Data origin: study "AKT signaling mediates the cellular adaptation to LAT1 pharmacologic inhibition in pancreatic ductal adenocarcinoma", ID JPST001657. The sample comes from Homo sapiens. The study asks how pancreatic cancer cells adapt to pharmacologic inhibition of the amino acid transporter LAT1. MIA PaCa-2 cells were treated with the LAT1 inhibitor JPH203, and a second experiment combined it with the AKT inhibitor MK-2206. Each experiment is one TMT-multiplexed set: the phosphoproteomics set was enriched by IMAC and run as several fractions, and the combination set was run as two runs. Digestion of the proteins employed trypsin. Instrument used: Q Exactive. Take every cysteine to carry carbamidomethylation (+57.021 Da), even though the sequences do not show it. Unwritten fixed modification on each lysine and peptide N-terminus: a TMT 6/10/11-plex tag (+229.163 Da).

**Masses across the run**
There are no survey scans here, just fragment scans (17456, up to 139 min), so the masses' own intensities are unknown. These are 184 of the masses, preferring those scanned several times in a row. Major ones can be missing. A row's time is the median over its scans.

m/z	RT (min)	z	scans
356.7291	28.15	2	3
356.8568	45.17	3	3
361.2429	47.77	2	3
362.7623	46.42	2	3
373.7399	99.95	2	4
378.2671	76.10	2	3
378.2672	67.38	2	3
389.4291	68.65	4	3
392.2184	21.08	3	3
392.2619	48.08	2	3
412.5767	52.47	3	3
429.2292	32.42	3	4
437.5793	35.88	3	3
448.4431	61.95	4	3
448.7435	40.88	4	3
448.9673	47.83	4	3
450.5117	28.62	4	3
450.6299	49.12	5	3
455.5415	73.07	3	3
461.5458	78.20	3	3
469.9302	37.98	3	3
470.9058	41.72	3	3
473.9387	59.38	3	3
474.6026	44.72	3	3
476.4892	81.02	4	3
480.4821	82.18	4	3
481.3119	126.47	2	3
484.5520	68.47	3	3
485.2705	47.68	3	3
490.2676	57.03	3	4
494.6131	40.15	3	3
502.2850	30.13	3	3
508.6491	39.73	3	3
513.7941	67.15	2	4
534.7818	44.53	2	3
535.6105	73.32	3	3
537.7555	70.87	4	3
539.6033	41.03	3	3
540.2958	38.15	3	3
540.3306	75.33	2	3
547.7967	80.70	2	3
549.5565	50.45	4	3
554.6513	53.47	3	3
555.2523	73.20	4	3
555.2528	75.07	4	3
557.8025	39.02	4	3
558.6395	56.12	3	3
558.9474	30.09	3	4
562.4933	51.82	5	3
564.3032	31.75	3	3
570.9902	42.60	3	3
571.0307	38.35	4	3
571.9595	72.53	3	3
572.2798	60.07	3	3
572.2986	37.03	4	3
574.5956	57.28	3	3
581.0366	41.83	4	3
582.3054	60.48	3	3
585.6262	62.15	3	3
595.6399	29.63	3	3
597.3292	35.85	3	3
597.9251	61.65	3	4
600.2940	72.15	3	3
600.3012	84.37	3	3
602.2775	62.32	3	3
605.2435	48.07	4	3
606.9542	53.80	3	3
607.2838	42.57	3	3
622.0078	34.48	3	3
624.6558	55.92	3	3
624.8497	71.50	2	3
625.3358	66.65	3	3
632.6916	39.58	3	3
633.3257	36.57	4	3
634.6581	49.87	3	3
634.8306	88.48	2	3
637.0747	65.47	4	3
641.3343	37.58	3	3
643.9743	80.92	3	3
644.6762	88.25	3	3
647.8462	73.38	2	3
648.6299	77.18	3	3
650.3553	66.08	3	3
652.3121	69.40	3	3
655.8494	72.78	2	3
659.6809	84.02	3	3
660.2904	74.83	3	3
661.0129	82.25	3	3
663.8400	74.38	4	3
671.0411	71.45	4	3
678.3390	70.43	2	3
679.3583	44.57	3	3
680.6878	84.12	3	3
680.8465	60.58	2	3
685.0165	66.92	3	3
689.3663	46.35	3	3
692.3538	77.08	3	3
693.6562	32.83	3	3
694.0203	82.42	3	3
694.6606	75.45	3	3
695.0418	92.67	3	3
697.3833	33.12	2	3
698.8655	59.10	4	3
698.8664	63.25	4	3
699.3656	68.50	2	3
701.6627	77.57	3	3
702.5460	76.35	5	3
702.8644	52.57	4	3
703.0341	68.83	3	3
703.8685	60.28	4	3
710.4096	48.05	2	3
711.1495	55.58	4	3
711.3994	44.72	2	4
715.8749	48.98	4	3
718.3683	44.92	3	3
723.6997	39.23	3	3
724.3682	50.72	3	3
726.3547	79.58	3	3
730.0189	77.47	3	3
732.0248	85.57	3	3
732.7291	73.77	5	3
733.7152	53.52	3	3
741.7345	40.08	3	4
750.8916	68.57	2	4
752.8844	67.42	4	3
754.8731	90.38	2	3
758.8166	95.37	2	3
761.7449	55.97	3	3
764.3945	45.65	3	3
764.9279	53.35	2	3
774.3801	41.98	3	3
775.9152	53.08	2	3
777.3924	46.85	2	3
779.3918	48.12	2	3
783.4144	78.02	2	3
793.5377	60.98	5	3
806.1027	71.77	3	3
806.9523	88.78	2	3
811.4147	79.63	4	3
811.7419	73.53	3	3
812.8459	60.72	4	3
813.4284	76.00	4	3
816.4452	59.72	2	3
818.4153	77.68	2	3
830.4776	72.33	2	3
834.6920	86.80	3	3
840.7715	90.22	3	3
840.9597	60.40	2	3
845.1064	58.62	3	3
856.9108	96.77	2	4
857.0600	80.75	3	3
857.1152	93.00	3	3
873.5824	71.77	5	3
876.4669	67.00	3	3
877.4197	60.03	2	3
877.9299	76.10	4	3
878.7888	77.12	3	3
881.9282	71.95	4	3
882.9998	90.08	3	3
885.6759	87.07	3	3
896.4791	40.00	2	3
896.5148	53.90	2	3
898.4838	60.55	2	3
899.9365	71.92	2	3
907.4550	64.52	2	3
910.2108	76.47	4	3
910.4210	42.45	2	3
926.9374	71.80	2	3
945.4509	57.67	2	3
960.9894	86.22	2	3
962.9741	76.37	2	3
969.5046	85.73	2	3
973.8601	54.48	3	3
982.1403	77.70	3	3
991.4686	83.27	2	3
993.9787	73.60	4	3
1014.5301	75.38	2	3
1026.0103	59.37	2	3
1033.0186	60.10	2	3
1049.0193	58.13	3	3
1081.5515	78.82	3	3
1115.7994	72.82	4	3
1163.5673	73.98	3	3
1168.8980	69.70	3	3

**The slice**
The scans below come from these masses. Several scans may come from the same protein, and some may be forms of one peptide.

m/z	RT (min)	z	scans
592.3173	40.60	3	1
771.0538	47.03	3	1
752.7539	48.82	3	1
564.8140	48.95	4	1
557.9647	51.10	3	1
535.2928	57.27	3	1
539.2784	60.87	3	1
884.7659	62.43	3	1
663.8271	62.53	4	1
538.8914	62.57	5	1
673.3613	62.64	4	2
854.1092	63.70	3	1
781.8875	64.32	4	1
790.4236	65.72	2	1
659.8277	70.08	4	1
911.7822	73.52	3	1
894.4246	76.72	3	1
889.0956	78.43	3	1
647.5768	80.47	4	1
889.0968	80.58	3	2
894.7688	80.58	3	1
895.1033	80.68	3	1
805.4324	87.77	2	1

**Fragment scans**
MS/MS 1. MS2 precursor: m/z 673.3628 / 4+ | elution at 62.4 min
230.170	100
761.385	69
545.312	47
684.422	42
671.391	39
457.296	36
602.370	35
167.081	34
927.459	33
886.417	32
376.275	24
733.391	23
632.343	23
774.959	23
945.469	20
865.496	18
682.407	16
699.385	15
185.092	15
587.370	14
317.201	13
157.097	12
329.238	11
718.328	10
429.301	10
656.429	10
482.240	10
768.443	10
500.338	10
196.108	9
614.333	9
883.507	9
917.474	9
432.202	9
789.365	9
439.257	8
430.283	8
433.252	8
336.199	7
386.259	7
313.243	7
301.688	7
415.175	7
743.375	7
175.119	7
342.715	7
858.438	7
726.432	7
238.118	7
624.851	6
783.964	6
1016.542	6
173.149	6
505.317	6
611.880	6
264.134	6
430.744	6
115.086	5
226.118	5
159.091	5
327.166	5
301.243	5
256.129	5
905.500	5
Best hit: SLDSEPSVPSAAKPPS(+79.97)PEK
Match confidence: confident
Fragment annotation: 376.28 [y1+], 505.32 [y2+], 602.37 [y3+], 301.69 [y3++], 482.24 [y6++], 317.20 [b1+], 430.28 [b2+], 545.31 [b3+], 632.34 [b4+], 761.39 [b5+], 858.44 [b6+], 945.47 [b7+], 671.39 [y4-H3PO4+], 336.20 [y4-H3PO4++], 768.44 [y5-H3PO4+], 865.50 [y6-H3PO4+], 433.25 [y6-H3PO4++], 611.88 [y7-H3PO4++], 726.43 [y10-H3PO4++], 774.96 [y11-H3PO4++], 614.33 [b4-H2O+], 743.38 [b5-H2O+], 927.46 [b7-H2O+], 733.39 [a5+], 917.47 [a7+], 157.10 [internal-PS-CO], 167.08 [internal-PS-H2O], 185.09 [internal-PS], 238.12 [internal-PSA-H2O], 256.13 [internal-PSA], 327.17 [internal-PSAA], 429.30 [internal-AK], 500.34 [internal-AAK], 587.37 [internal-SAAK], 684.42 [internal-PSAAK], 230.17 [cleaved tag]

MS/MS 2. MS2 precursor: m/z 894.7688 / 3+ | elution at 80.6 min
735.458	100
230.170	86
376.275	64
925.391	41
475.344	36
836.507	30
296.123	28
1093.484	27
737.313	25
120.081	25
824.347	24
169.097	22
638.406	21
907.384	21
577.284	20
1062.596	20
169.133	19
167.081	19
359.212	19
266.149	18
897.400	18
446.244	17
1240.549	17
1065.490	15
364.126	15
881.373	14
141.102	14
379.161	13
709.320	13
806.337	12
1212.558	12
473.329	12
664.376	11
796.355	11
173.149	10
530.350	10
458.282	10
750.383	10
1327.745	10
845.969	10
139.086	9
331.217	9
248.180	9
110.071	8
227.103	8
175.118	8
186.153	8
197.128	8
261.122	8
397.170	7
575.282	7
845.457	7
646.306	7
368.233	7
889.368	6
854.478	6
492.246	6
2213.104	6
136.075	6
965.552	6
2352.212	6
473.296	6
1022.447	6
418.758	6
Best hit: ESMCS(+79.97)TP(+15.99)AFPVSPETPYVK as its M+1 isotope
Match confidence: leaning
Lower-ranked matches: ESMCS(+79.97)TPAFP(+15.99)VSPETPYVK as its M+1 isotope - doubtful
Fragment annotation, taking the likeliest candidate: 376.28 [y1+], 475.34 [y2+], 638.41 [y3+], 735.46 [y4+], 368.23 [y4++], 836.51 [y5+], 418.76 [y5++], 965.55 [y6+], 1062.60 [y7+], 359.21 [b1+], 446.24 [b2+], 577.28 [b3+], 737.31 [b4+], 1327.75 [y10-H2O+], 664.38 [y10-H2O++], 806.34 [b5-H3PO4+], 907.38 [b6-H3PO4+], 331.22 [a1+], 709.32 [a4+], 169.13 [internal-PV-CO], 197.13 [internal-PV], 227.10 [internal-PE], 261.12 [internal-PY], 120.08 [Imm-F], 136.08 [Imm-Y], 230.17 [cleaved tag]

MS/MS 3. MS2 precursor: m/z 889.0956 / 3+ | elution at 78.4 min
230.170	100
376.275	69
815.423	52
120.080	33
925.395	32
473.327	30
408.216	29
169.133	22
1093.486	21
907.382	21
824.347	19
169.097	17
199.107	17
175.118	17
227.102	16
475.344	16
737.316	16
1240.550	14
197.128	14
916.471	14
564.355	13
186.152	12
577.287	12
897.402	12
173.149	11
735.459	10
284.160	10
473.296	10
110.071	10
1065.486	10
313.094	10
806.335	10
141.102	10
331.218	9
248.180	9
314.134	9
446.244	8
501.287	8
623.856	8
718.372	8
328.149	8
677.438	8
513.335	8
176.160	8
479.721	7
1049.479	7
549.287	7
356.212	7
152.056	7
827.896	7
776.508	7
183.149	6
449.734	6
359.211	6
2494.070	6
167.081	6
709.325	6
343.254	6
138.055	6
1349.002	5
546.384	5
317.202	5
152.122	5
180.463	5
Best hit: ESMCSTPAFPVSPETPY(+79.97)VK
Match confidence: confident
Fragment annotation: 376.28 [y1+], 475.34 [y2+], 718.37 [y3+], 815.42 [y4+], 408.22 [y4++], 916.47 [y5+], 359.21 [b1+], 446.24 [b2+], 577.29 [b3+], 737.32 [b4+], 824.35 [b5+], 925.40 [b6+], 1093.49 [b8+], 1240.55 [b9+], 449.73 [y5-H2O++], 806.34 [b5-H2O+], 907.38 [b6-H2O+], 331.22 [a1+], 549.29 [a3+], 709.33 [a4+], 897.40 [a6+], 1065.49 [a8+], 141.10 [internal-PA-CO], 169.10 [internal-PA], 169.13 [internal-PV-CO], 197.13 [internal-PV], 199.11 [internal-TP], 227.10 [internal-PE], 284.16 [internal-PVS], 314.13 [internal-SPE], 328.15 [internal-PET], 120.08 [Imm-F], 230.17 [cleaved tag]

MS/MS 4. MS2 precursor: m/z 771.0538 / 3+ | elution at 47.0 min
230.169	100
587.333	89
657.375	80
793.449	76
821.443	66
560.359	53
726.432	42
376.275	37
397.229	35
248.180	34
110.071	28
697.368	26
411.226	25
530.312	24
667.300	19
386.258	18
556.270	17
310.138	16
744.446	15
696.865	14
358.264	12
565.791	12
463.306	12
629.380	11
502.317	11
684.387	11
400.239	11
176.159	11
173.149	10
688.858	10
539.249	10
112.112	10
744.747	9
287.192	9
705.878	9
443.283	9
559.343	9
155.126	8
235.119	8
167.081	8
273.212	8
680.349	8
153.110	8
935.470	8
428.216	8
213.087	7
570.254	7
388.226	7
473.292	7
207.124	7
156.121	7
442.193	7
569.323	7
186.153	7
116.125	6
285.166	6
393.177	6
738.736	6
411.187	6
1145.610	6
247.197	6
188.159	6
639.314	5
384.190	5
Best hit: GVGSGPHPPDTQQPS(+79.97)PSK
Match confidence: fairly confident
Fragment annotation: 376.28 [y1+], 463.31 [y2+], 560.36 [y3+], 287.19 [b1+], 386.26 [b2+], 443.28 [b3+], 530.31 [b4+], 587.33 [b5+], 684.39 [b6+], 821.44 [b7+], 411.23 [b7++], 565.79 [b10++], 680.35 [b12++], 629.38 [y4-H3PO4+], 726.43 [y5-H3PO4+], 696.87 [y11-H3PO4++], 569.32 [b5-H2O+], 358.26 [a2+], 502.32 [a4+], 793.45 [a7+], 207.12 [internal-PH-CO], 213.09 [internal-PD], 235.12 [internal-PH], 310.14 [internal-PPD], 411.19 [internal-PPDT], 442.19 [internal-PDTQ], 570.25 [internal-PDTQQ], 667.30 [internal-PPDTQQ], 110.07 [Imm-H], 230.17 [cleaved tag]

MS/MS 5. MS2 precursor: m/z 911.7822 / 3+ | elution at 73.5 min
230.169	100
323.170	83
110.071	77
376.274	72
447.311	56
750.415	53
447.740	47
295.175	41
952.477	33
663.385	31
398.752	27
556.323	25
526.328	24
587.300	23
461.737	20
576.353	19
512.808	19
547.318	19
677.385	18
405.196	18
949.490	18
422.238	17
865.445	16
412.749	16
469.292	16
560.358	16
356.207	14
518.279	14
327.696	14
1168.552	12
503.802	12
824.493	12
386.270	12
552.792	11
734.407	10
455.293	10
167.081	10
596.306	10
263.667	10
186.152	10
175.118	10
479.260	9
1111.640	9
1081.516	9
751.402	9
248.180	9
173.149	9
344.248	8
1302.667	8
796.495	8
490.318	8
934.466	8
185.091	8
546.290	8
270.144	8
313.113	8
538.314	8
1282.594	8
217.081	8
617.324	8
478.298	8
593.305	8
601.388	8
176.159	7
Best hit: RAS(+79.97)QGLLSSIENSESDSSEAK
Match confidence: confident
Fragment annotation: 376.27 [y1+], 447.31 [y2+], 576.35 [y3+], 663.39 [y4+], 750.42 [y5+], 865.45 [y6+], 952.48 [y7+], 1081.52 [y8+], 1168.55 [y9+], 1282.59 [y10+], 386.27 [b1+], 405.20 [b5++], 461.74 [b6++], 518.28 [b7++], 934.47 [y7-H2O+], 526.33 [b3-H3PO4+], 263.67 [b3-H3PO4++], 327.70 [b4-H3PO4++], 356.21 [b5-H3PO4++], 824.49 [b6-H3PO4+], 412.75 [b6-H3PO4++], 469.29 [b7-H3PO4++], 512.81 [b8-H3PO4++], 552.79 [b8-H2O++], 1111.64 [b9-H3PO4+], 556.32 [b9-H3PO4++], 677.39 [b11-H3PO4++], 734.41 [b12-H3PO4++], 596.31 [a3+], 217.08 [internal-SE], 230.17 [cleaved tag]

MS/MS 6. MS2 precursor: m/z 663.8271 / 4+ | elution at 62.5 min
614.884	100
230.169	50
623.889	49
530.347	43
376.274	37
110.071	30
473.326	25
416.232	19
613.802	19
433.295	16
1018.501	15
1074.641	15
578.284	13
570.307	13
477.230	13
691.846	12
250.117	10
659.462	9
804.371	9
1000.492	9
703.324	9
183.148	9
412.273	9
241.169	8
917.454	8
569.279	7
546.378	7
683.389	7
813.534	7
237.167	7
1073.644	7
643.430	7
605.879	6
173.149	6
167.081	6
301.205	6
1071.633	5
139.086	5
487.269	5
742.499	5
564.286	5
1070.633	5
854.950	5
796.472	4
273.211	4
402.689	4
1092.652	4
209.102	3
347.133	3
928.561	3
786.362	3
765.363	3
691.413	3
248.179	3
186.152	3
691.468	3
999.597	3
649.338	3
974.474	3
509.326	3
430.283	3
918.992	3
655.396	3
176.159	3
Best hit: SCPETLTHAVGM(+15.99)SES(+79.97)PIGPK
Match confidence: fairly confident
Lower-ranked matches: SCPETLTHAVGM(+15.99)S(+79.97)ESPIGPK - doubtful
Fragment annotation, taking the likeliest candidate: 376.27 [y1+], 473.33 [y2+], 237.17 [y2++], 530.35 [y3+], 643.43 [y4+], 477.23 [b2+], 703.32 [b4+], 804.37 [b5+], 917.45 [b6+], 1018.50 [b7+], 578.28 [b8++], 613.80 [b9++], 691.85 [b11++], 765.36 [b12++], 786.36 [b5-H2O+], 1000.49 [b7-H2O+], 569.28 [b8-H2O++], 110.07 [Imm-H], 230.17 [cleaved tag]

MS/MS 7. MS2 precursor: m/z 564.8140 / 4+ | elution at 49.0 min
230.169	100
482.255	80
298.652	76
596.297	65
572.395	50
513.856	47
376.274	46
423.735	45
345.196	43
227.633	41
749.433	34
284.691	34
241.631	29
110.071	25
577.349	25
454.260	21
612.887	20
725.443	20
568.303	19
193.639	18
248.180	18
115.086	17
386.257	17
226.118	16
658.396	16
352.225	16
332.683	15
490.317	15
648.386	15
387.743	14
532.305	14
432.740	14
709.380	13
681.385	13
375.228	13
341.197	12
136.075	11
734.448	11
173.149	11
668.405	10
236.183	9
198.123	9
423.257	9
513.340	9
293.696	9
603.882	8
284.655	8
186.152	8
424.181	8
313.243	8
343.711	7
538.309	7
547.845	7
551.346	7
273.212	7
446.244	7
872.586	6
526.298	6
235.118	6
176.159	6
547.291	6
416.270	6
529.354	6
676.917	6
Best hit: DHNIPQES(+79.97)PKPVK
Match confidence: confident
Fragment annotation: 376.27 [y1+], 572.40 [y3+], 513.86 [y5++], 345.20 [b1+], 482.26 [b2+], 241.63 [b2++], 596.30 [b3+], 298.65 [b3++], 709.38 [b4+], 612.89 [y7-H3PO4++], 676.92 [y8-H3PO4++], 725.44 [y9-H3PO4++], 454.26 [a2+], 568.30 [a3+], 681.39 [a4+], 198.12 [internal-PQ-CO], 226.12 [internal-PQ], 110.07 [Imm-H], 230.17 [cleaved tag]

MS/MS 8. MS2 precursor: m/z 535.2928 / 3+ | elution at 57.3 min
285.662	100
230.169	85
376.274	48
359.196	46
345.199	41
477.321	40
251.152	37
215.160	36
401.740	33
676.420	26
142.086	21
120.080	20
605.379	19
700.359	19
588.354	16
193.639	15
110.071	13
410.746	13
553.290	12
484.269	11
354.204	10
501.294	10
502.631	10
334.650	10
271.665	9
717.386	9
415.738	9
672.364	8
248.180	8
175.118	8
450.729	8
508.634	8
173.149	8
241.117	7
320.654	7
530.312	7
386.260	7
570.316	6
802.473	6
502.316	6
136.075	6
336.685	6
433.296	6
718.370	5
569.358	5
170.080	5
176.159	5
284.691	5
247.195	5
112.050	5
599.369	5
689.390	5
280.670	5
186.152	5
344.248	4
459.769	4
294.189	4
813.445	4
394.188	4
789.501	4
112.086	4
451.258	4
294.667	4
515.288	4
Best hit: RDS(+79.97)FLAQTK
Match confidence: confident
Fragment annotation: 376.27 [y1+], 477.32 [y2+], 605.38 [y3+], 676.42 [y4+], 789.50 [y5+], 193.64 [b1++], 501.29 [b2+], 251.15 [b2++], 334.65 [b3++], 588.35 [y3-NH3+], 294.19 [y3-H2O++], 484.27 [b2-NH3+], 570.32 [b3-H3PO4+], 285.66 [b3-H3PO4++], 717.39 [b4-H3PO4+], 359.20 [b4-H3PO4++], 415.74 [b5-H3PO4++], 451.26 [b6-H3PO4++], 515.29 [b7-H3PO4++], 502.63 [p-H3PO4+++], 112.09 [Imm-R-NH3], 120.08 [Imm-F], 230.17 [cleaved tag]

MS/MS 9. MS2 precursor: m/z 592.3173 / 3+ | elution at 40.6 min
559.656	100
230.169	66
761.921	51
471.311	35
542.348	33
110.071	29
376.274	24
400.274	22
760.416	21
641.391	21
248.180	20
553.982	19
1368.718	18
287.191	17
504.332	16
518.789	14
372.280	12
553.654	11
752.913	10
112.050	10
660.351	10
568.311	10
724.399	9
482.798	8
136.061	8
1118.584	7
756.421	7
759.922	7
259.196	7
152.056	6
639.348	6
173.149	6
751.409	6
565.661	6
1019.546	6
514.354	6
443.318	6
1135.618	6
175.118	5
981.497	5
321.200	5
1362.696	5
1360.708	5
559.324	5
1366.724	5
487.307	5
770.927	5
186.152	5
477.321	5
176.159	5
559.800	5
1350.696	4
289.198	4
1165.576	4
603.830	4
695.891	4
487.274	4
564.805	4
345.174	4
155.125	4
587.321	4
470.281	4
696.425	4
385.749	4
Best hit: GLAAPGS(+79.97)RDHQK
Match confidence: confident
Fragment annotation: 376.27 [y1+], 504.33 [y2+], 641.39 [y3+], 321.20 [y3++], 756.42 [y4+], 287.19 [b1+], 400.27 [b2+], 471.31 [b3+], 542.35 [b4+], 696.43 [b6+], 487.31 [y2-NH3+], 1135.62 [y8-H3PO4+], 568.31 [y8-H3PO4++], 603.83 [y9-H3PO4++], 639.35 [y10-H3PO4++], 695.89 [y11-H3PO4++], 518.79 [b9-H3PO4++], 587.32 [b10-H3PO4++], 259.20 [a1+], 372.28 [a2+], 443.32 [a3+], 514.35 [a4+], 559.66 [p-H3PO4+++], 110.07 [Imm-H], 230.17 [cleaved tag]

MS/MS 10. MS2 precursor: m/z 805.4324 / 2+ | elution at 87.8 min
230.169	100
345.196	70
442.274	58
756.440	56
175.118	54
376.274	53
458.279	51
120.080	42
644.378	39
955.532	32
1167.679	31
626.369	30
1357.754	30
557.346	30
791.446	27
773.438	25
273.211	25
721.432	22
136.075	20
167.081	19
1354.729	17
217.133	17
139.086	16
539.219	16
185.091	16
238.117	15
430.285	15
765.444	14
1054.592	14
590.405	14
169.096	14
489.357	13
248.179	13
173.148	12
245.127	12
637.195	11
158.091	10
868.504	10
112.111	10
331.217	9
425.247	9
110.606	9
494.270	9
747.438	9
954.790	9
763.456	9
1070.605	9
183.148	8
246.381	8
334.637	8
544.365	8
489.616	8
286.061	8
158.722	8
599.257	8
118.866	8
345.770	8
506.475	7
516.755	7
Best hit: DLVSFPLS(+79.97)PAVR
Match confidence: confident
Fragment annotation: 175.12 [y1+], 442.27 [y4+], 345.20 [b1+], 458.28 [b2+], 557.35 [b3+], 644.38 [b4+], 791.45 [b5+], 158.09 [y1-NH3+], 425.25 [y4-NH3+], 721.43 [y7-H3PO4+], 868.50 [y8-H3PO4+], 955.53 [y9-H3PO4+], 1054.59 [y10-H3PO4+], 626.37 [b4-H2O+], 773.44 [b5-H2O+], 1070.61 [b8-H3PO4+], 430.29 [a2+], 763.46 [a5+], 756.44 [p-H3PO4++], 169.10 [internal-PA], 217.13 [internal-FP-CO], 245.13 [internal-FP], 120.08 [Imm-F], 230.17 [cleaved tag]

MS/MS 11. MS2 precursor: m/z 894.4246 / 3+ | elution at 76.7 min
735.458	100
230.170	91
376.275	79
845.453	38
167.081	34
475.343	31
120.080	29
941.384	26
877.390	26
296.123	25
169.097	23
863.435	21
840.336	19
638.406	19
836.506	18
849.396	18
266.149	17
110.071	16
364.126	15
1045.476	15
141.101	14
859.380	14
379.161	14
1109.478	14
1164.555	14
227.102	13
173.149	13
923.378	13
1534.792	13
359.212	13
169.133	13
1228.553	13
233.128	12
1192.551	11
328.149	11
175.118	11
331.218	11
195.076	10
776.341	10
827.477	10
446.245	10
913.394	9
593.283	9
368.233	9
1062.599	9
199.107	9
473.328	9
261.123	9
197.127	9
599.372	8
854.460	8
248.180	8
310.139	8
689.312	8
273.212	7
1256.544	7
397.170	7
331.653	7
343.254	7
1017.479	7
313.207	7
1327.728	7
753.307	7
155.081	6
Relative to scan 3, this peptide measures about 15.99 Da heavier. Shared peaks include that scan's b1+, b2+, y1+ and y2+. Moved by the same mass: that scan's b3+ to 593.28, b4+ to 753.31, b5+ to 840.34, b6+ to 941.38, b8+ to 1109.48.
Best hit: ESM(+15.99)CSTPAFPVS(+79.97)PETPYVK
Match confidence: fairly confident
Fragment annotation: 376.28 [y1+], 475.34 [y2+], 638.41 [y3+], 735.46 [y4+], 368.23 [y4++], 836.51 [y5+], 1062.60 [y7+], 359.21 [b1+], 446.25 [b2+], 593.28 [b3+], 753.31 [b4+], 840.34 [b5+], 941.38 [b6+], 1109.48 [b8+], 1256.54 [b9+], 689.31 [b4-CH4SO+], 776.34 [b5-CH4SO+], 877.39 [b6-CH4SO+], 923.38 [b6-H2O+], 1045.48 [b8-CH4SO+], 1192.55 [b9-CH4SO+], 331.22 [a1+], 913.39 [a6+], 1228.55 [a9+], 310.14 [internal-PET-H2O], 328.15 [internal-PET], 364.13 [internal-PVS(+79.97)], 120.08 [Imm-F], 230.17 [cleaved tag]

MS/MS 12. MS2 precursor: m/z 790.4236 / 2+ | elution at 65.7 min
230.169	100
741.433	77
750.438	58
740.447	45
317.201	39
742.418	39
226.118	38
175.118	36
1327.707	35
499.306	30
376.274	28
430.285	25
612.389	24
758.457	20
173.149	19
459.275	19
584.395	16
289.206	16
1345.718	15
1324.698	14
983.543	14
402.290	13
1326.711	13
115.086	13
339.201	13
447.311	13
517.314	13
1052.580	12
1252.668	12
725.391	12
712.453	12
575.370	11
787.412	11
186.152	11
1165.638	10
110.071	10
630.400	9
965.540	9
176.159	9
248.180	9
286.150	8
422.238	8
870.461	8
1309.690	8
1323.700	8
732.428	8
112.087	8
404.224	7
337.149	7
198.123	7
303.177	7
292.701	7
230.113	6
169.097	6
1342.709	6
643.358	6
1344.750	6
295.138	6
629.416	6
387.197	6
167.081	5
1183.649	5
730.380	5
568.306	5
Best hit: SLS(+79.97)LQPQLTQR
Match confidence: confident
Fragment annotation: 175.12 [y1+], 303.18 [y2+], 404.22 [y3+], 742.42 [y6+], 317.20 [b1+], 430.29 [b2+], 286.15 [y2-NH3+], 387.20 [y3-NH3+], 725.39 [y6-NH3+], 965.54 [y8-H2O+], 1052.58 [y9-H3PO4+], 499.31 [b3-H3PO4+], 612.39 [b4-H3PO4+], 740.45 [b5-H3PO4+], 289.21 [a1+], 402.29 [a2+], 741.43 [p-H3PO4++], 339.20 [internal-LQP], 568.31 [internal-PQLTQ], 112.09 [Imm-R-NH3], 230.17 [cleaved tag]

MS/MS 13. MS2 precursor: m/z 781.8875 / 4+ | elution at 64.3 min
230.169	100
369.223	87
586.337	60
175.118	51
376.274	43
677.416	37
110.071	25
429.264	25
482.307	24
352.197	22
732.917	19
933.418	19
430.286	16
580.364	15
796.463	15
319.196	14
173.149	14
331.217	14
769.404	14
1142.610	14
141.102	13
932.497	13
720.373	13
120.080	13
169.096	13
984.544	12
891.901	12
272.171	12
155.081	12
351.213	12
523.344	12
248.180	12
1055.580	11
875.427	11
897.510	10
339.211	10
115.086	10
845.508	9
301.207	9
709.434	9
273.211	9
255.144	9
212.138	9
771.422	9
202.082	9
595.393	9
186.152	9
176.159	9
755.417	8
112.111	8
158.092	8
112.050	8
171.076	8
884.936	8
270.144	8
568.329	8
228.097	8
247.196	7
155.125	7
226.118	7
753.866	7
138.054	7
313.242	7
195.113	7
Best hit: TVSS(+79.97)PPTS(+79.97)PRPGSAATVSASTSNIIPPR
Match confidence: tentative
Lower-ranked matches: TVSS(+79.97)PPTSPRPGS(+79.97)AATVSASTSNIIPPR - doubtful; TVSS(+79.97)PPT(+79.97)SPRPGSAATVSASTSNIIPPR - doubtful; TVS(+79.97)SPPTS(+79.97)PRPGSAATVSASTSNIIPPR - doubtful
Fragment annotation, taking the likeliest candidate: 175.12 [y1+], 272.17 [y2+], 369.22 [y3+], 482.31 [y4+], 595.39 [y5+], 709.43 [y6+], 796.46 [y7+], 897.51 [y8+], 984.54 [y9+], 1055.58 [y10+], 1142.61 [y11+], 331.22 [b1+], 430.29 [b2+], 891.90 [b15++], 158.09 [y1-NH3+], 255.14 [y2-NH3+], 351.21 [y3-H2O+], 352.20 [y3-NH3+], 932.50 [y19-H2O++], 586.34 [b4-H3PO4+], 933.42 [b16-H2O++], 155.08 [internal-PG], 195.11 [internal-PP], 202.08 [internal-SN], 230.17 [cleaved tag]

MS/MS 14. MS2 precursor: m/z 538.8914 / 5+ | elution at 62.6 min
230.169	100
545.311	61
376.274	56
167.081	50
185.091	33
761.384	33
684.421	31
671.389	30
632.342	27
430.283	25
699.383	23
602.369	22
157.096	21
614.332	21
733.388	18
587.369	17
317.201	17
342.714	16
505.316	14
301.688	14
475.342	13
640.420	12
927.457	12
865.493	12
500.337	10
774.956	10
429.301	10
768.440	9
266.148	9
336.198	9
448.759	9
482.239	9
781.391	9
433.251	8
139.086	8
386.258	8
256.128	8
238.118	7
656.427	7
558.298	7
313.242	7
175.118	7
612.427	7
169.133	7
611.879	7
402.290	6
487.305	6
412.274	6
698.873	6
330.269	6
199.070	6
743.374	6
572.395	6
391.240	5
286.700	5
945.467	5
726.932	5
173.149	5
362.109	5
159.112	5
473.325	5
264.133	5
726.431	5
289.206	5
The same neutral mass as scan 1, in a different charge state and at about the same time. Recurring here: that scan's b4+, b5+, b7+, y1+, y2+, y3+, y3++ and y6++.
Best hit: SLDSEPSVPSAAKPPS(+79.97)PEK
Match confidence: confident
Fragment annotation: 376.27 [y1+], 505.32 [y2+], 602.37 [y3+], 301.69 [y3++], 482.24 [y6++], 317.20 [b1+], 430.28 [b2+], 545.31 [b3+], 632.34 [b4+], 761.38 [b5+], 945.47 [b7+], 487.31 [y2-H2O+], 671.39 [y4-H3PO4+], 336.20 [y4-H3PO4++], 768.44 [y5-H3PO4+], 865.49 [y6-H3PO4+], 433.25 [y6-H3PO4++], 611.88 [y7-H3PO4++], 726.43 [y10-H3PO4++], 774.96 [y11-H3PO4++], 412.27 [b2-H2O+], 614.33 [b4-H2O+], 743.37 [b5-H2O+], 927.46 [b7-H2O+], 289.21 [a1+], 402.29 [a2+], 733.39 [a5+], 157.10 [internal-PS-CO], 167.08 [internal-PS-H2O], 185.09 [internal-PS], 238.12 [internal-PSA-H2O], 256.13 [internal-PSA], 362.11 [internal-PPS(+79.97)], 429.30 [internal-AK], 500.34 [internal-AAK], 587.37 [internal-SAAK], 684.42 [internal-PSAAK], 230.17 [cleaved tag], 726.93 [y10-H3PO4++ isotope]

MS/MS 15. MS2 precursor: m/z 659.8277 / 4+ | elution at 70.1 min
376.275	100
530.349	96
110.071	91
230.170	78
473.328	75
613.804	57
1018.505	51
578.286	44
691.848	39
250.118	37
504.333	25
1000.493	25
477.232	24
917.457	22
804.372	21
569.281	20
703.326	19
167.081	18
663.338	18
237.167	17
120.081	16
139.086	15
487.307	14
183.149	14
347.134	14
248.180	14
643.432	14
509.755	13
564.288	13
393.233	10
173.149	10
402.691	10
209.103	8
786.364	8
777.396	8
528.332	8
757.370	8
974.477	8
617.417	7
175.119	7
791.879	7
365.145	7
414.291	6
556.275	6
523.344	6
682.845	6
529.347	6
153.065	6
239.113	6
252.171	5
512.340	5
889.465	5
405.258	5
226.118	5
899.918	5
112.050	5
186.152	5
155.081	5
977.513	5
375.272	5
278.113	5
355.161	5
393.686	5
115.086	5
Against scan 6, the neutral mass is about 16.00 Da lighter. Recurring here: that scan's b8++, b9++, b11++, y1+, y2+, y2++, y3+ and y4+. Shifted by that mass, divided by the ion's charge: that scan's b12++ to 757.37.
Best hit: SCPETLTHAVGMSES(+79.97)PIGPK
Match confidence: leaning
Lower-ranked matches: SCPETLTHAVGMS(+79.97)ESPIGPK - doubtful
Fragment annotation, taking the likeliest candidate: 376.28 [y1+], 473.33 [y2+], 237.17 [y2++], 530.35 [y3+], 643.43 [y4+], 477.23 [b2+], 703.33 [b4+], 804.37 [b5+], 917.46 [b6+], 1018.51 [b7+], 578.29 [b8++], 613.80 [b9++], 663.34 [b10++], 691.85 [b11++], 757.37 [b12++], 512.34 [y3-H2O+], 889.47 [y6-H2O+], 405.26 [y6-H3PO4++], 509.76 [y7-H2O++], 556.28 [b3-H2O+], 786.36 [b5-H2O+], 1000.49 [b7-H2O+], 569.28 [b8-H2O++], 682.85 [b11-H2O++], 791.88 [b13-H2O++], 899.92 [b15-H3PO4++], 155.08 [internal-GP], 209.10 [internal-HA], 239.11 [internal-TH], 110.07 [Imm-H], 230.17 [cleaved tag]

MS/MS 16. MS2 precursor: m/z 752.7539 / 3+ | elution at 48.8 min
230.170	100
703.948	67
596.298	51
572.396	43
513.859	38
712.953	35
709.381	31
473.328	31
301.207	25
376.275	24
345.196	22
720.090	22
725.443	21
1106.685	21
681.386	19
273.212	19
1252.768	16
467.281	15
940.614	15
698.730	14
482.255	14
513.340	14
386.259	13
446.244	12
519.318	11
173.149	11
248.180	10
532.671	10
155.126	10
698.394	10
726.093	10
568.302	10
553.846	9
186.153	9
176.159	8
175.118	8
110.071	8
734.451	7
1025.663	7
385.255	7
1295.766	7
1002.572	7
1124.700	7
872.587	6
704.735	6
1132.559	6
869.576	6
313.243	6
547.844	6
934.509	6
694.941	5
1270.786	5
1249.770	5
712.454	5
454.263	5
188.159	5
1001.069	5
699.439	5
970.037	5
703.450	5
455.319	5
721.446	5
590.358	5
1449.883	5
The same neutral mass as scan 7, at another charge and at about the same time. Recurring here: scan 7's b1+, b2+, b3+, b4+, y1+, y3+ and y5++.
Best hit: DHNIPQES(+79.97)PKPVK
Match confidence: confident
Fragment annotation: 376.28 [y1+], 572.40 [y3+], 513.86 [y5++], 345.20 [b1+], 482.26 [b2+], 596.30 [b3+], 709.38 [b4+], 1449.88 [y9-H3PO4+], 725.44 [y9-H3PO4++], 1132.56 [b8-H3PO4+], 454.26 [a2+], 568.30 [a3+], 681.39 [a4+], 720.09 [p-H3PO4+++], 110.07 [Imm-H], 230.17 [cleaved tag]

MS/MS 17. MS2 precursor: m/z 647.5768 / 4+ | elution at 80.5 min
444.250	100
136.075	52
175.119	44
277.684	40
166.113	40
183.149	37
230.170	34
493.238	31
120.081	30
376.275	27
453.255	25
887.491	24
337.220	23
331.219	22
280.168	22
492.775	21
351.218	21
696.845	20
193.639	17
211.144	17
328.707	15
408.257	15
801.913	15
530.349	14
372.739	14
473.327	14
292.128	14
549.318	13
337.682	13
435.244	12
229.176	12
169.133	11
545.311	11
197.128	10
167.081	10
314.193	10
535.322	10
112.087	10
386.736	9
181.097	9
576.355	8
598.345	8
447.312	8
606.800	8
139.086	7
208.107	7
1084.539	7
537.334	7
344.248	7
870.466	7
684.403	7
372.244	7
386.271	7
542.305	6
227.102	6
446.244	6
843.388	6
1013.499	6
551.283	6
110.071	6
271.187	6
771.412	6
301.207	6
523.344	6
Best hit: RVS(+79.97)FADPIYQAGLADDIDRR
Match confidence: confident
Fragment annotation: 175.12 [y1+], 331.22 [y2+], 166.11 [y2++], 446.24 [y3+], 280.17 [y4++], 337.68 [y5++], 551.28 [y10++], 696.85 [y12++], 801.91 [y14++], 386.27 [b1+], 193.64 [b1++], 493.24 [b6++], 314.19 [y2-NH3+], 542.31 [y4-NH3+], 843.39 [y7-NH3+], 1013.50 [y9-NH3+], 1084.54 [y10-NH3+], 606.80 [y11-NH3++], 277.68 [b3-H3PO4++], 351.22 [b4-H3PO4++], 386.74 [b5-H3PO4++], 887.49 [b6-H3PO4+], 444.25 [b6-H3PO4++], 492.78 [b7-H3PO4++], 549.32 [b8-H3PO4++], 183.15 [internal-PI-CO], 211.14 [internal-PI], 292.13 [internal-YQ], 112.09 [Imm-R-NH3], 120.08 [Imm-F], 136.08 [Imm-Y], 230.17 [cleaved tag]

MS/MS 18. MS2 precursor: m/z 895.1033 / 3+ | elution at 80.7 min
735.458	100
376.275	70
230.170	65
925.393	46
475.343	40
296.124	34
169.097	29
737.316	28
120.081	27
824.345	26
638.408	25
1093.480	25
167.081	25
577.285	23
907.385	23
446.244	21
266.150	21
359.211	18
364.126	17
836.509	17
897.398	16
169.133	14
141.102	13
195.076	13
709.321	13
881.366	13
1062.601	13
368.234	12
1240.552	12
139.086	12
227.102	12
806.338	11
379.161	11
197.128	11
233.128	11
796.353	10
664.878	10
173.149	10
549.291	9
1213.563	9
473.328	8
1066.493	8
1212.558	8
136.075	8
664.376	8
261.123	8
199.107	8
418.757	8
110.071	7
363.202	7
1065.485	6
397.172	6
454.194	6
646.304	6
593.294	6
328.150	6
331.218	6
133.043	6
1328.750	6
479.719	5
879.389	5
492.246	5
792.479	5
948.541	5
Best hit: ESMCS(+79.97)TP(+15.99)AFPVSPETPYVK as its M+2 isotope
Match confidence: tentative
Lower-ranked matches: ESMCS(+79.97)TPAFP(+15.99)VSPETPYVK as its M+2 isotope - tentative
Fragment annotation, taking the likeliest candidate: 376.28 [y1+], 475.34 [y2+], 638.41 [y3+], 735.46 [y4+], 368.23 [y4++], 836.51 [y5+], 418.76 [y5++], 1062.60 [y7+], 359.21 [b1+], 446.24 [b2+], 577.29 [b3+], 737.32 [b4+], 664.38 [y10-H2O++], 806.34 [b5-H3PO4+], 907.39 [b6-H3PO4+], 331.22 [a1+], 549.29 [a3+], 709.32 [a4+], 169.13 [internal-PV-CO], 197.13 [internal-PV], 199.11 [internal-TP], 227.10 [internal-PE], 233.13 [internal-PY-CO], 261.12 [internal-PY], 328.15 [internal-PET], 120.08 [Imm-F], 133.04 [Imm-C(cam)], 136.08 [Imm-Y], 230.17 [cleaved tag], 664.88 [y10-H2O++ isotope]

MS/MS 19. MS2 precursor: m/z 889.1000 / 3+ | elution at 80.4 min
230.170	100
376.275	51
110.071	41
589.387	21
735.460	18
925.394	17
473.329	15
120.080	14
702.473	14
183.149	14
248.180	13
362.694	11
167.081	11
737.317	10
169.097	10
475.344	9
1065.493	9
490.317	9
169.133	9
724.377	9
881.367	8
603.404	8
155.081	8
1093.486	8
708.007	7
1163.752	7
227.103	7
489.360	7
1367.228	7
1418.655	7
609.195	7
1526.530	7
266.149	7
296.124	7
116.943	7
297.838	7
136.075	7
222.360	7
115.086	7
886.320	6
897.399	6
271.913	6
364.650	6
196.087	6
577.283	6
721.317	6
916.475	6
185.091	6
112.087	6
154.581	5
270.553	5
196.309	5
Same precursor as scan 3, but 2 min later. A modification may sit on another residue here, which would move the fragments between the two sites. Shared peaks include that scan's b3+, b4+, b6+, b8+, y1+, y2+ and y5+.
Best hit: ESMCSTPAFPVSPET(+79.97)PYVK
Match confidence: fairly confident
Lower-ranked matches: ESMCSTPAFPVS(+79.97)PETPYVK - doubtful
Fragment annotation, taking the likeliest candidate: 376.28 [y1+], 475.34 [y2+], 735.46 [y4+], 916.48 [y5+], 577.28 [b3+], 737.32 [b4+], 925.39 [b6+], 1093.49 [b8+], 1418.66 [b11-H2O+], 897.40 [a6+], 1065.49 [a8+], 120.08 [Imm-F], 136.08 [Imm-Y], 230.17 [cleaved tag]

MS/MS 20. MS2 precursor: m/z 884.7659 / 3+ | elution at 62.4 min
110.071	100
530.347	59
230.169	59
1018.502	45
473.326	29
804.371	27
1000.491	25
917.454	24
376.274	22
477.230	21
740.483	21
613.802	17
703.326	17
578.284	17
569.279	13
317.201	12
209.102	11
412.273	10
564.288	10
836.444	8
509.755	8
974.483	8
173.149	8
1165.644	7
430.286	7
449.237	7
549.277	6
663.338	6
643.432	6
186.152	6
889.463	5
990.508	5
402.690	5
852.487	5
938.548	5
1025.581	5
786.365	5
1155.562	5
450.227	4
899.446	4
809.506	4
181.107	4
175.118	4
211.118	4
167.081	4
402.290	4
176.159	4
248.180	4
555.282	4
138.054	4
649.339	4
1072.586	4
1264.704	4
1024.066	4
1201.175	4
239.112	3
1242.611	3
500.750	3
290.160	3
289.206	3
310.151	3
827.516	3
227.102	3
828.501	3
Same neutral mass as scan 6, at another charge and at about the same time. Shared peaks include scan 6's b6+, b7+, b8++, b9++, y1+, y2+, y3+ and y4+.
Best hit: SCPETLTHAVGM(+15.99)SES(+79.97)PIGPK
Match confidence: leaning
Lower-ranked matches: SCPETLTHAVGM(+15.99)S(+79.97)ESPIGPK - doubtful
Fragment annotation, taking the likeliest candidate: 376.27 [y1+], 473.33 [y2+], 530.35 [y3+], 643.43 [y4+], 740.48 [y5+], 317.20 [b1+], 477.23 [b2+], 703.33 [b4+], 804.37 [b5+], 917.45 [b6+], 1018.50 [b7+], 1155.56 [b8+], 578.28 [b8++], 613.80 [b9++], 663.34 [b10++], 809.51 [y6-H3PO4+], 889.46 [y6-H2O+], 938.55 [y7-H3PO4+], 509.76 [y7-H2O++], 1025.58 [y8-H3PO4+], 786.37 [b5-H2O+], 899.45 [b6-H2O+], 1000.49 [b7-H2O+], 569.28 [b8-H2O++], 289.21 [a1+], 449.24 [a2+], 990.51 [a7+], 181.11 [internal-HA-CO], 209.10 [internal-HA], 211.12 [internal-TH-CO], 227.10 [internal-PE], 239.11 [internal-TH], 310.15 [internal-THA], 110.07 [Imm-H], 230.17 [cleaved tag]

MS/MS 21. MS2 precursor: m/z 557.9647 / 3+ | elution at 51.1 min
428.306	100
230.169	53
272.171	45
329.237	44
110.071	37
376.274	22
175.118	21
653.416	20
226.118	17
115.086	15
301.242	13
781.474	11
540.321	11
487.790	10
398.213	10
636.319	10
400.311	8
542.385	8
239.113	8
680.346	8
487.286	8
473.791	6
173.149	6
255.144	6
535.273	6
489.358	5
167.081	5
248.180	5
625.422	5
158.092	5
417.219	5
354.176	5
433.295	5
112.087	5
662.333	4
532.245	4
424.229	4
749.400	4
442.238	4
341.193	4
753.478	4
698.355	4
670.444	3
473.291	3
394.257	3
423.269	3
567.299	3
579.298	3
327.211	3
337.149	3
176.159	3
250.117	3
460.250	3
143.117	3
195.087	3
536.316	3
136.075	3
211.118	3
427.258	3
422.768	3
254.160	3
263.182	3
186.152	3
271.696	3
Best hit: VVPQQITHTS(+79.97)PR
Match confidence: leaning
Lower-ranked matches: VVPQQIT(+79.97)HTSPR - doubtful
Fragment annotation, taking the likeliest candidate: 175.12 [y1+], 272.17 [y2+], 329.24 [b1+], 428.31 [b2+], 653.42 [b4+], 781.47 [b5+], 158.09 [y1-NH3+], 254.16 [y2-H2O+], 255.14 [y2-NH3+], 341.19 [y3-H3PO4+], 442.24 [y4-H3PO4+], 579.30 [y5-H3PO4+], 680.35 [y6-H3PO4+], 301.24 [a1+], 400.31 [a2+], 625.42 [a4+], 753.48 [a5+], 211.12 [internal-TH-CO], 226.12 [internal-PQ], 239.11 [internal-TH], 354.18 [internal-PQQ], 110.07 [Imm-H], 112.09 [Imm-R-NH3], 230.17 [cleaved tag]

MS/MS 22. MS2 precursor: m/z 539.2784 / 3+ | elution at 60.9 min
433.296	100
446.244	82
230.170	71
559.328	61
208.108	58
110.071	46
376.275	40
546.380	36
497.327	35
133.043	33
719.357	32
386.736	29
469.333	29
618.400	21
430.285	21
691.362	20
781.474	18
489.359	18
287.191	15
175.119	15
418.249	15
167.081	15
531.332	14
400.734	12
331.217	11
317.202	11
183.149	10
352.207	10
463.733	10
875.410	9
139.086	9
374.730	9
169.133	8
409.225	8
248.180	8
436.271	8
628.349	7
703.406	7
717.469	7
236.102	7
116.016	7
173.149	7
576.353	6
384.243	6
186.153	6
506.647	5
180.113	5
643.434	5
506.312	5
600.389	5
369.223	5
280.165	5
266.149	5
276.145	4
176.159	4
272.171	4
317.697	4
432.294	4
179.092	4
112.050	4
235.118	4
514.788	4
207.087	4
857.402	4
Best hit: SELCSS(+79.97)PLGK
Match confidence: leaning
Lower-ranked matches: SELCS(+79.97)SPLGK - doubtful
Fragment annotation, taking the likeliest candidate: 376.28 [y1+], 433.30 [y2+], 546.38 [y3+], 643.43 [y4+], 317.20 [b1+], 446.24 [b2+], 559.33 [b3+], 719.36 [b4+], 875.41 [b6-H3PO4+], 418.25 [a2+], 531.33 [a3+], 691.36 [a4+], 133.04 [Imm-C(cam)], 230.17 [cleaved tag]

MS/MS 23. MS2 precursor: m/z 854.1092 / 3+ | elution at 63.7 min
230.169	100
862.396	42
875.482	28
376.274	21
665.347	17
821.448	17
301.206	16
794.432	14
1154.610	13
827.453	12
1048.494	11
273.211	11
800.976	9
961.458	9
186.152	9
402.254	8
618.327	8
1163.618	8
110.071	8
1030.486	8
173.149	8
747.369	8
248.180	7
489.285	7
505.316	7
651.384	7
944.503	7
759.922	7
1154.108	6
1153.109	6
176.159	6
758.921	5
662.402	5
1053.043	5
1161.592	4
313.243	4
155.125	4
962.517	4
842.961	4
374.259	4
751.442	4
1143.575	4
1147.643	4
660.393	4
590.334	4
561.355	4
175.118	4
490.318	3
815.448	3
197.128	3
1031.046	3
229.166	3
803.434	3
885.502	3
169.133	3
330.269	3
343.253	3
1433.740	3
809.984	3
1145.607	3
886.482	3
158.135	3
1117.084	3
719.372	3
Best hit: ATSEEDVSIKS(+79.97)PICEK
Match confidence: confident
Fragment annotation: 376.27 [y1+], 505.32 [y2+], 665.35 [y3+], 875.48 [y5+], 301.21 [b1+], 402.25 [b2+], 489.29 [b3+], 618.33 [b4+], 747.37 [b5+], 862.40 [b6+], 961.46 [b7+], 1048.49 [b8+], 759.92 [b10++], 944.50 [y6-H3PO4+], 651.38 [y7-H3PO4++], 751.44 [y9-H3PO4++], 800.98 [y10-H3PO4++], 1031.05 [y14-H3PO4++], 1030.49 [b8-H2O+], 1143.58 [b9-H2O+], 794.43 [b11-H3PO4++], 842.96 [b12-H3PO4++], 273.21 [a1+], 374.26 [a2+], 590.33 [a4+], 719.37 [a5+], 821.45 [p-H3PO4+++], 230.17 [cleaved tag]

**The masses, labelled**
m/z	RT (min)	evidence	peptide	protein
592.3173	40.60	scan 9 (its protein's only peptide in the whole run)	GLAAPGS(+79.97)RDHQK	TMEM41B (rests on one peptide)
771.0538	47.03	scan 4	GVGSGPHPPDTQQPS(+79.97)PSK	TNS3
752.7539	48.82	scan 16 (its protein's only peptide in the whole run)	DHNIPQES(+79.97)PKPVK	MYH10 (or a close relative) (rests on one peptide)
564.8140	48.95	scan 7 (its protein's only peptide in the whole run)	DHNIPQES(+79.97)PKPVK	MYH10 (or a close relative) (rests on one peptide)
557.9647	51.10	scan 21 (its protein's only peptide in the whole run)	VVPQQITHTS(+79.97)PR (site uncertain)	SAP130 (rests on one peptide)
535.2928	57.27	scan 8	RDS(+79.97)FLAQTK	RIF1
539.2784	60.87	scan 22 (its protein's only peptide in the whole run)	SELCSS(+79.97)PLGK (site uncertain)	ICE1 (rests on one peptide)
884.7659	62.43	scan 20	SCPETLTHAVGM(+15.99)SES(+79.97)PIGPK (site uncertain)	TNS3
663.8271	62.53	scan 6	SCPETLTHAVGM(+15.99)SES(+79.97)PIGPK (site uncertain)	TNS3
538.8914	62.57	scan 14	SLDSEPSVPSAAKPPS(+79.97)PEK	POGZ
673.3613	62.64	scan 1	SLDSEPSVPSAAKPPS(+79.97)PEK	POGZ
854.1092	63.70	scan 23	ATSEEDVSIKS(+79.97)PICEK	RIF1
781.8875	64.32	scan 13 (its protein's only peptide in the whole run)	TVSS(+79.97)PPTS(+79.97)PRPGSAATVSASTSNIIPPR (site uncertain)	SRP72 (rests on one peptide)
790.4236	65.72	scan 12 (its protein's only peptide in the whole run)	SLS(+79.97)LQPQLTQR	TBXA2R (rests on one peptide)
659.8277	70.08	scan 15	SCPETLTHAVGMSES(+79.97)PIGPK (site uncertain)	TNS3
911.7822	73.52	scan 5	RAS(+79.97)QGLLSSIENSESDSSEAK	RIF1
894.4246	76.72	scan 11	ESM(+15.99)CSTPAFPVS(+79.97)PETPYVK	TNS3
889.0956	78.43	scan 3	ESMCSTPAFPVSPETPY(+79.97)VK	TNS3
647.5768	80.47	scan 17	RVS(+79.97)FADPIYQAGLADDIDRR	RIF1
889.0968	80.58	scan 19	ESMCSTPAFPVSPET(+79.97)PYVK (site uncertain)	TNS3
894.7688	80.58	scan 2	ESMCS(+79.97)TP(+15.99)AFPVSPETPYVK as its M+1 isotope (site uncertain)	TNS3
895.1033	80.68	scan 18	ESMCS(+79.97)TP(+15.99)AFPVSPETPYVK as its M+2 isotope (site uncertain)	TNS3
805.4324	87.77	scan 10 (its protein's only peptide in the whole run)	DLVSFPLS(+79.97)PAVR	RAD51C (rests on one peptide)

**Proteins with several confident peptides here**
- Scans 2, 3, 4, 6, 11, 15, 18, 19 and 20: 3 peptides of Tensin-3 (TNS3, Q68CZ2). These scans cover residues 646-663, 839-857 and 887-906 of its 1445 residues.
- Scans 5, 8, 17 and 23: 4 peptides of Telomere-associated protein RIF1 (RIF1, Q5UIP0). These scans cover residues 1006-1014, 1540-1560, 1606-1621 and 2203-2222 of its 2472 residues.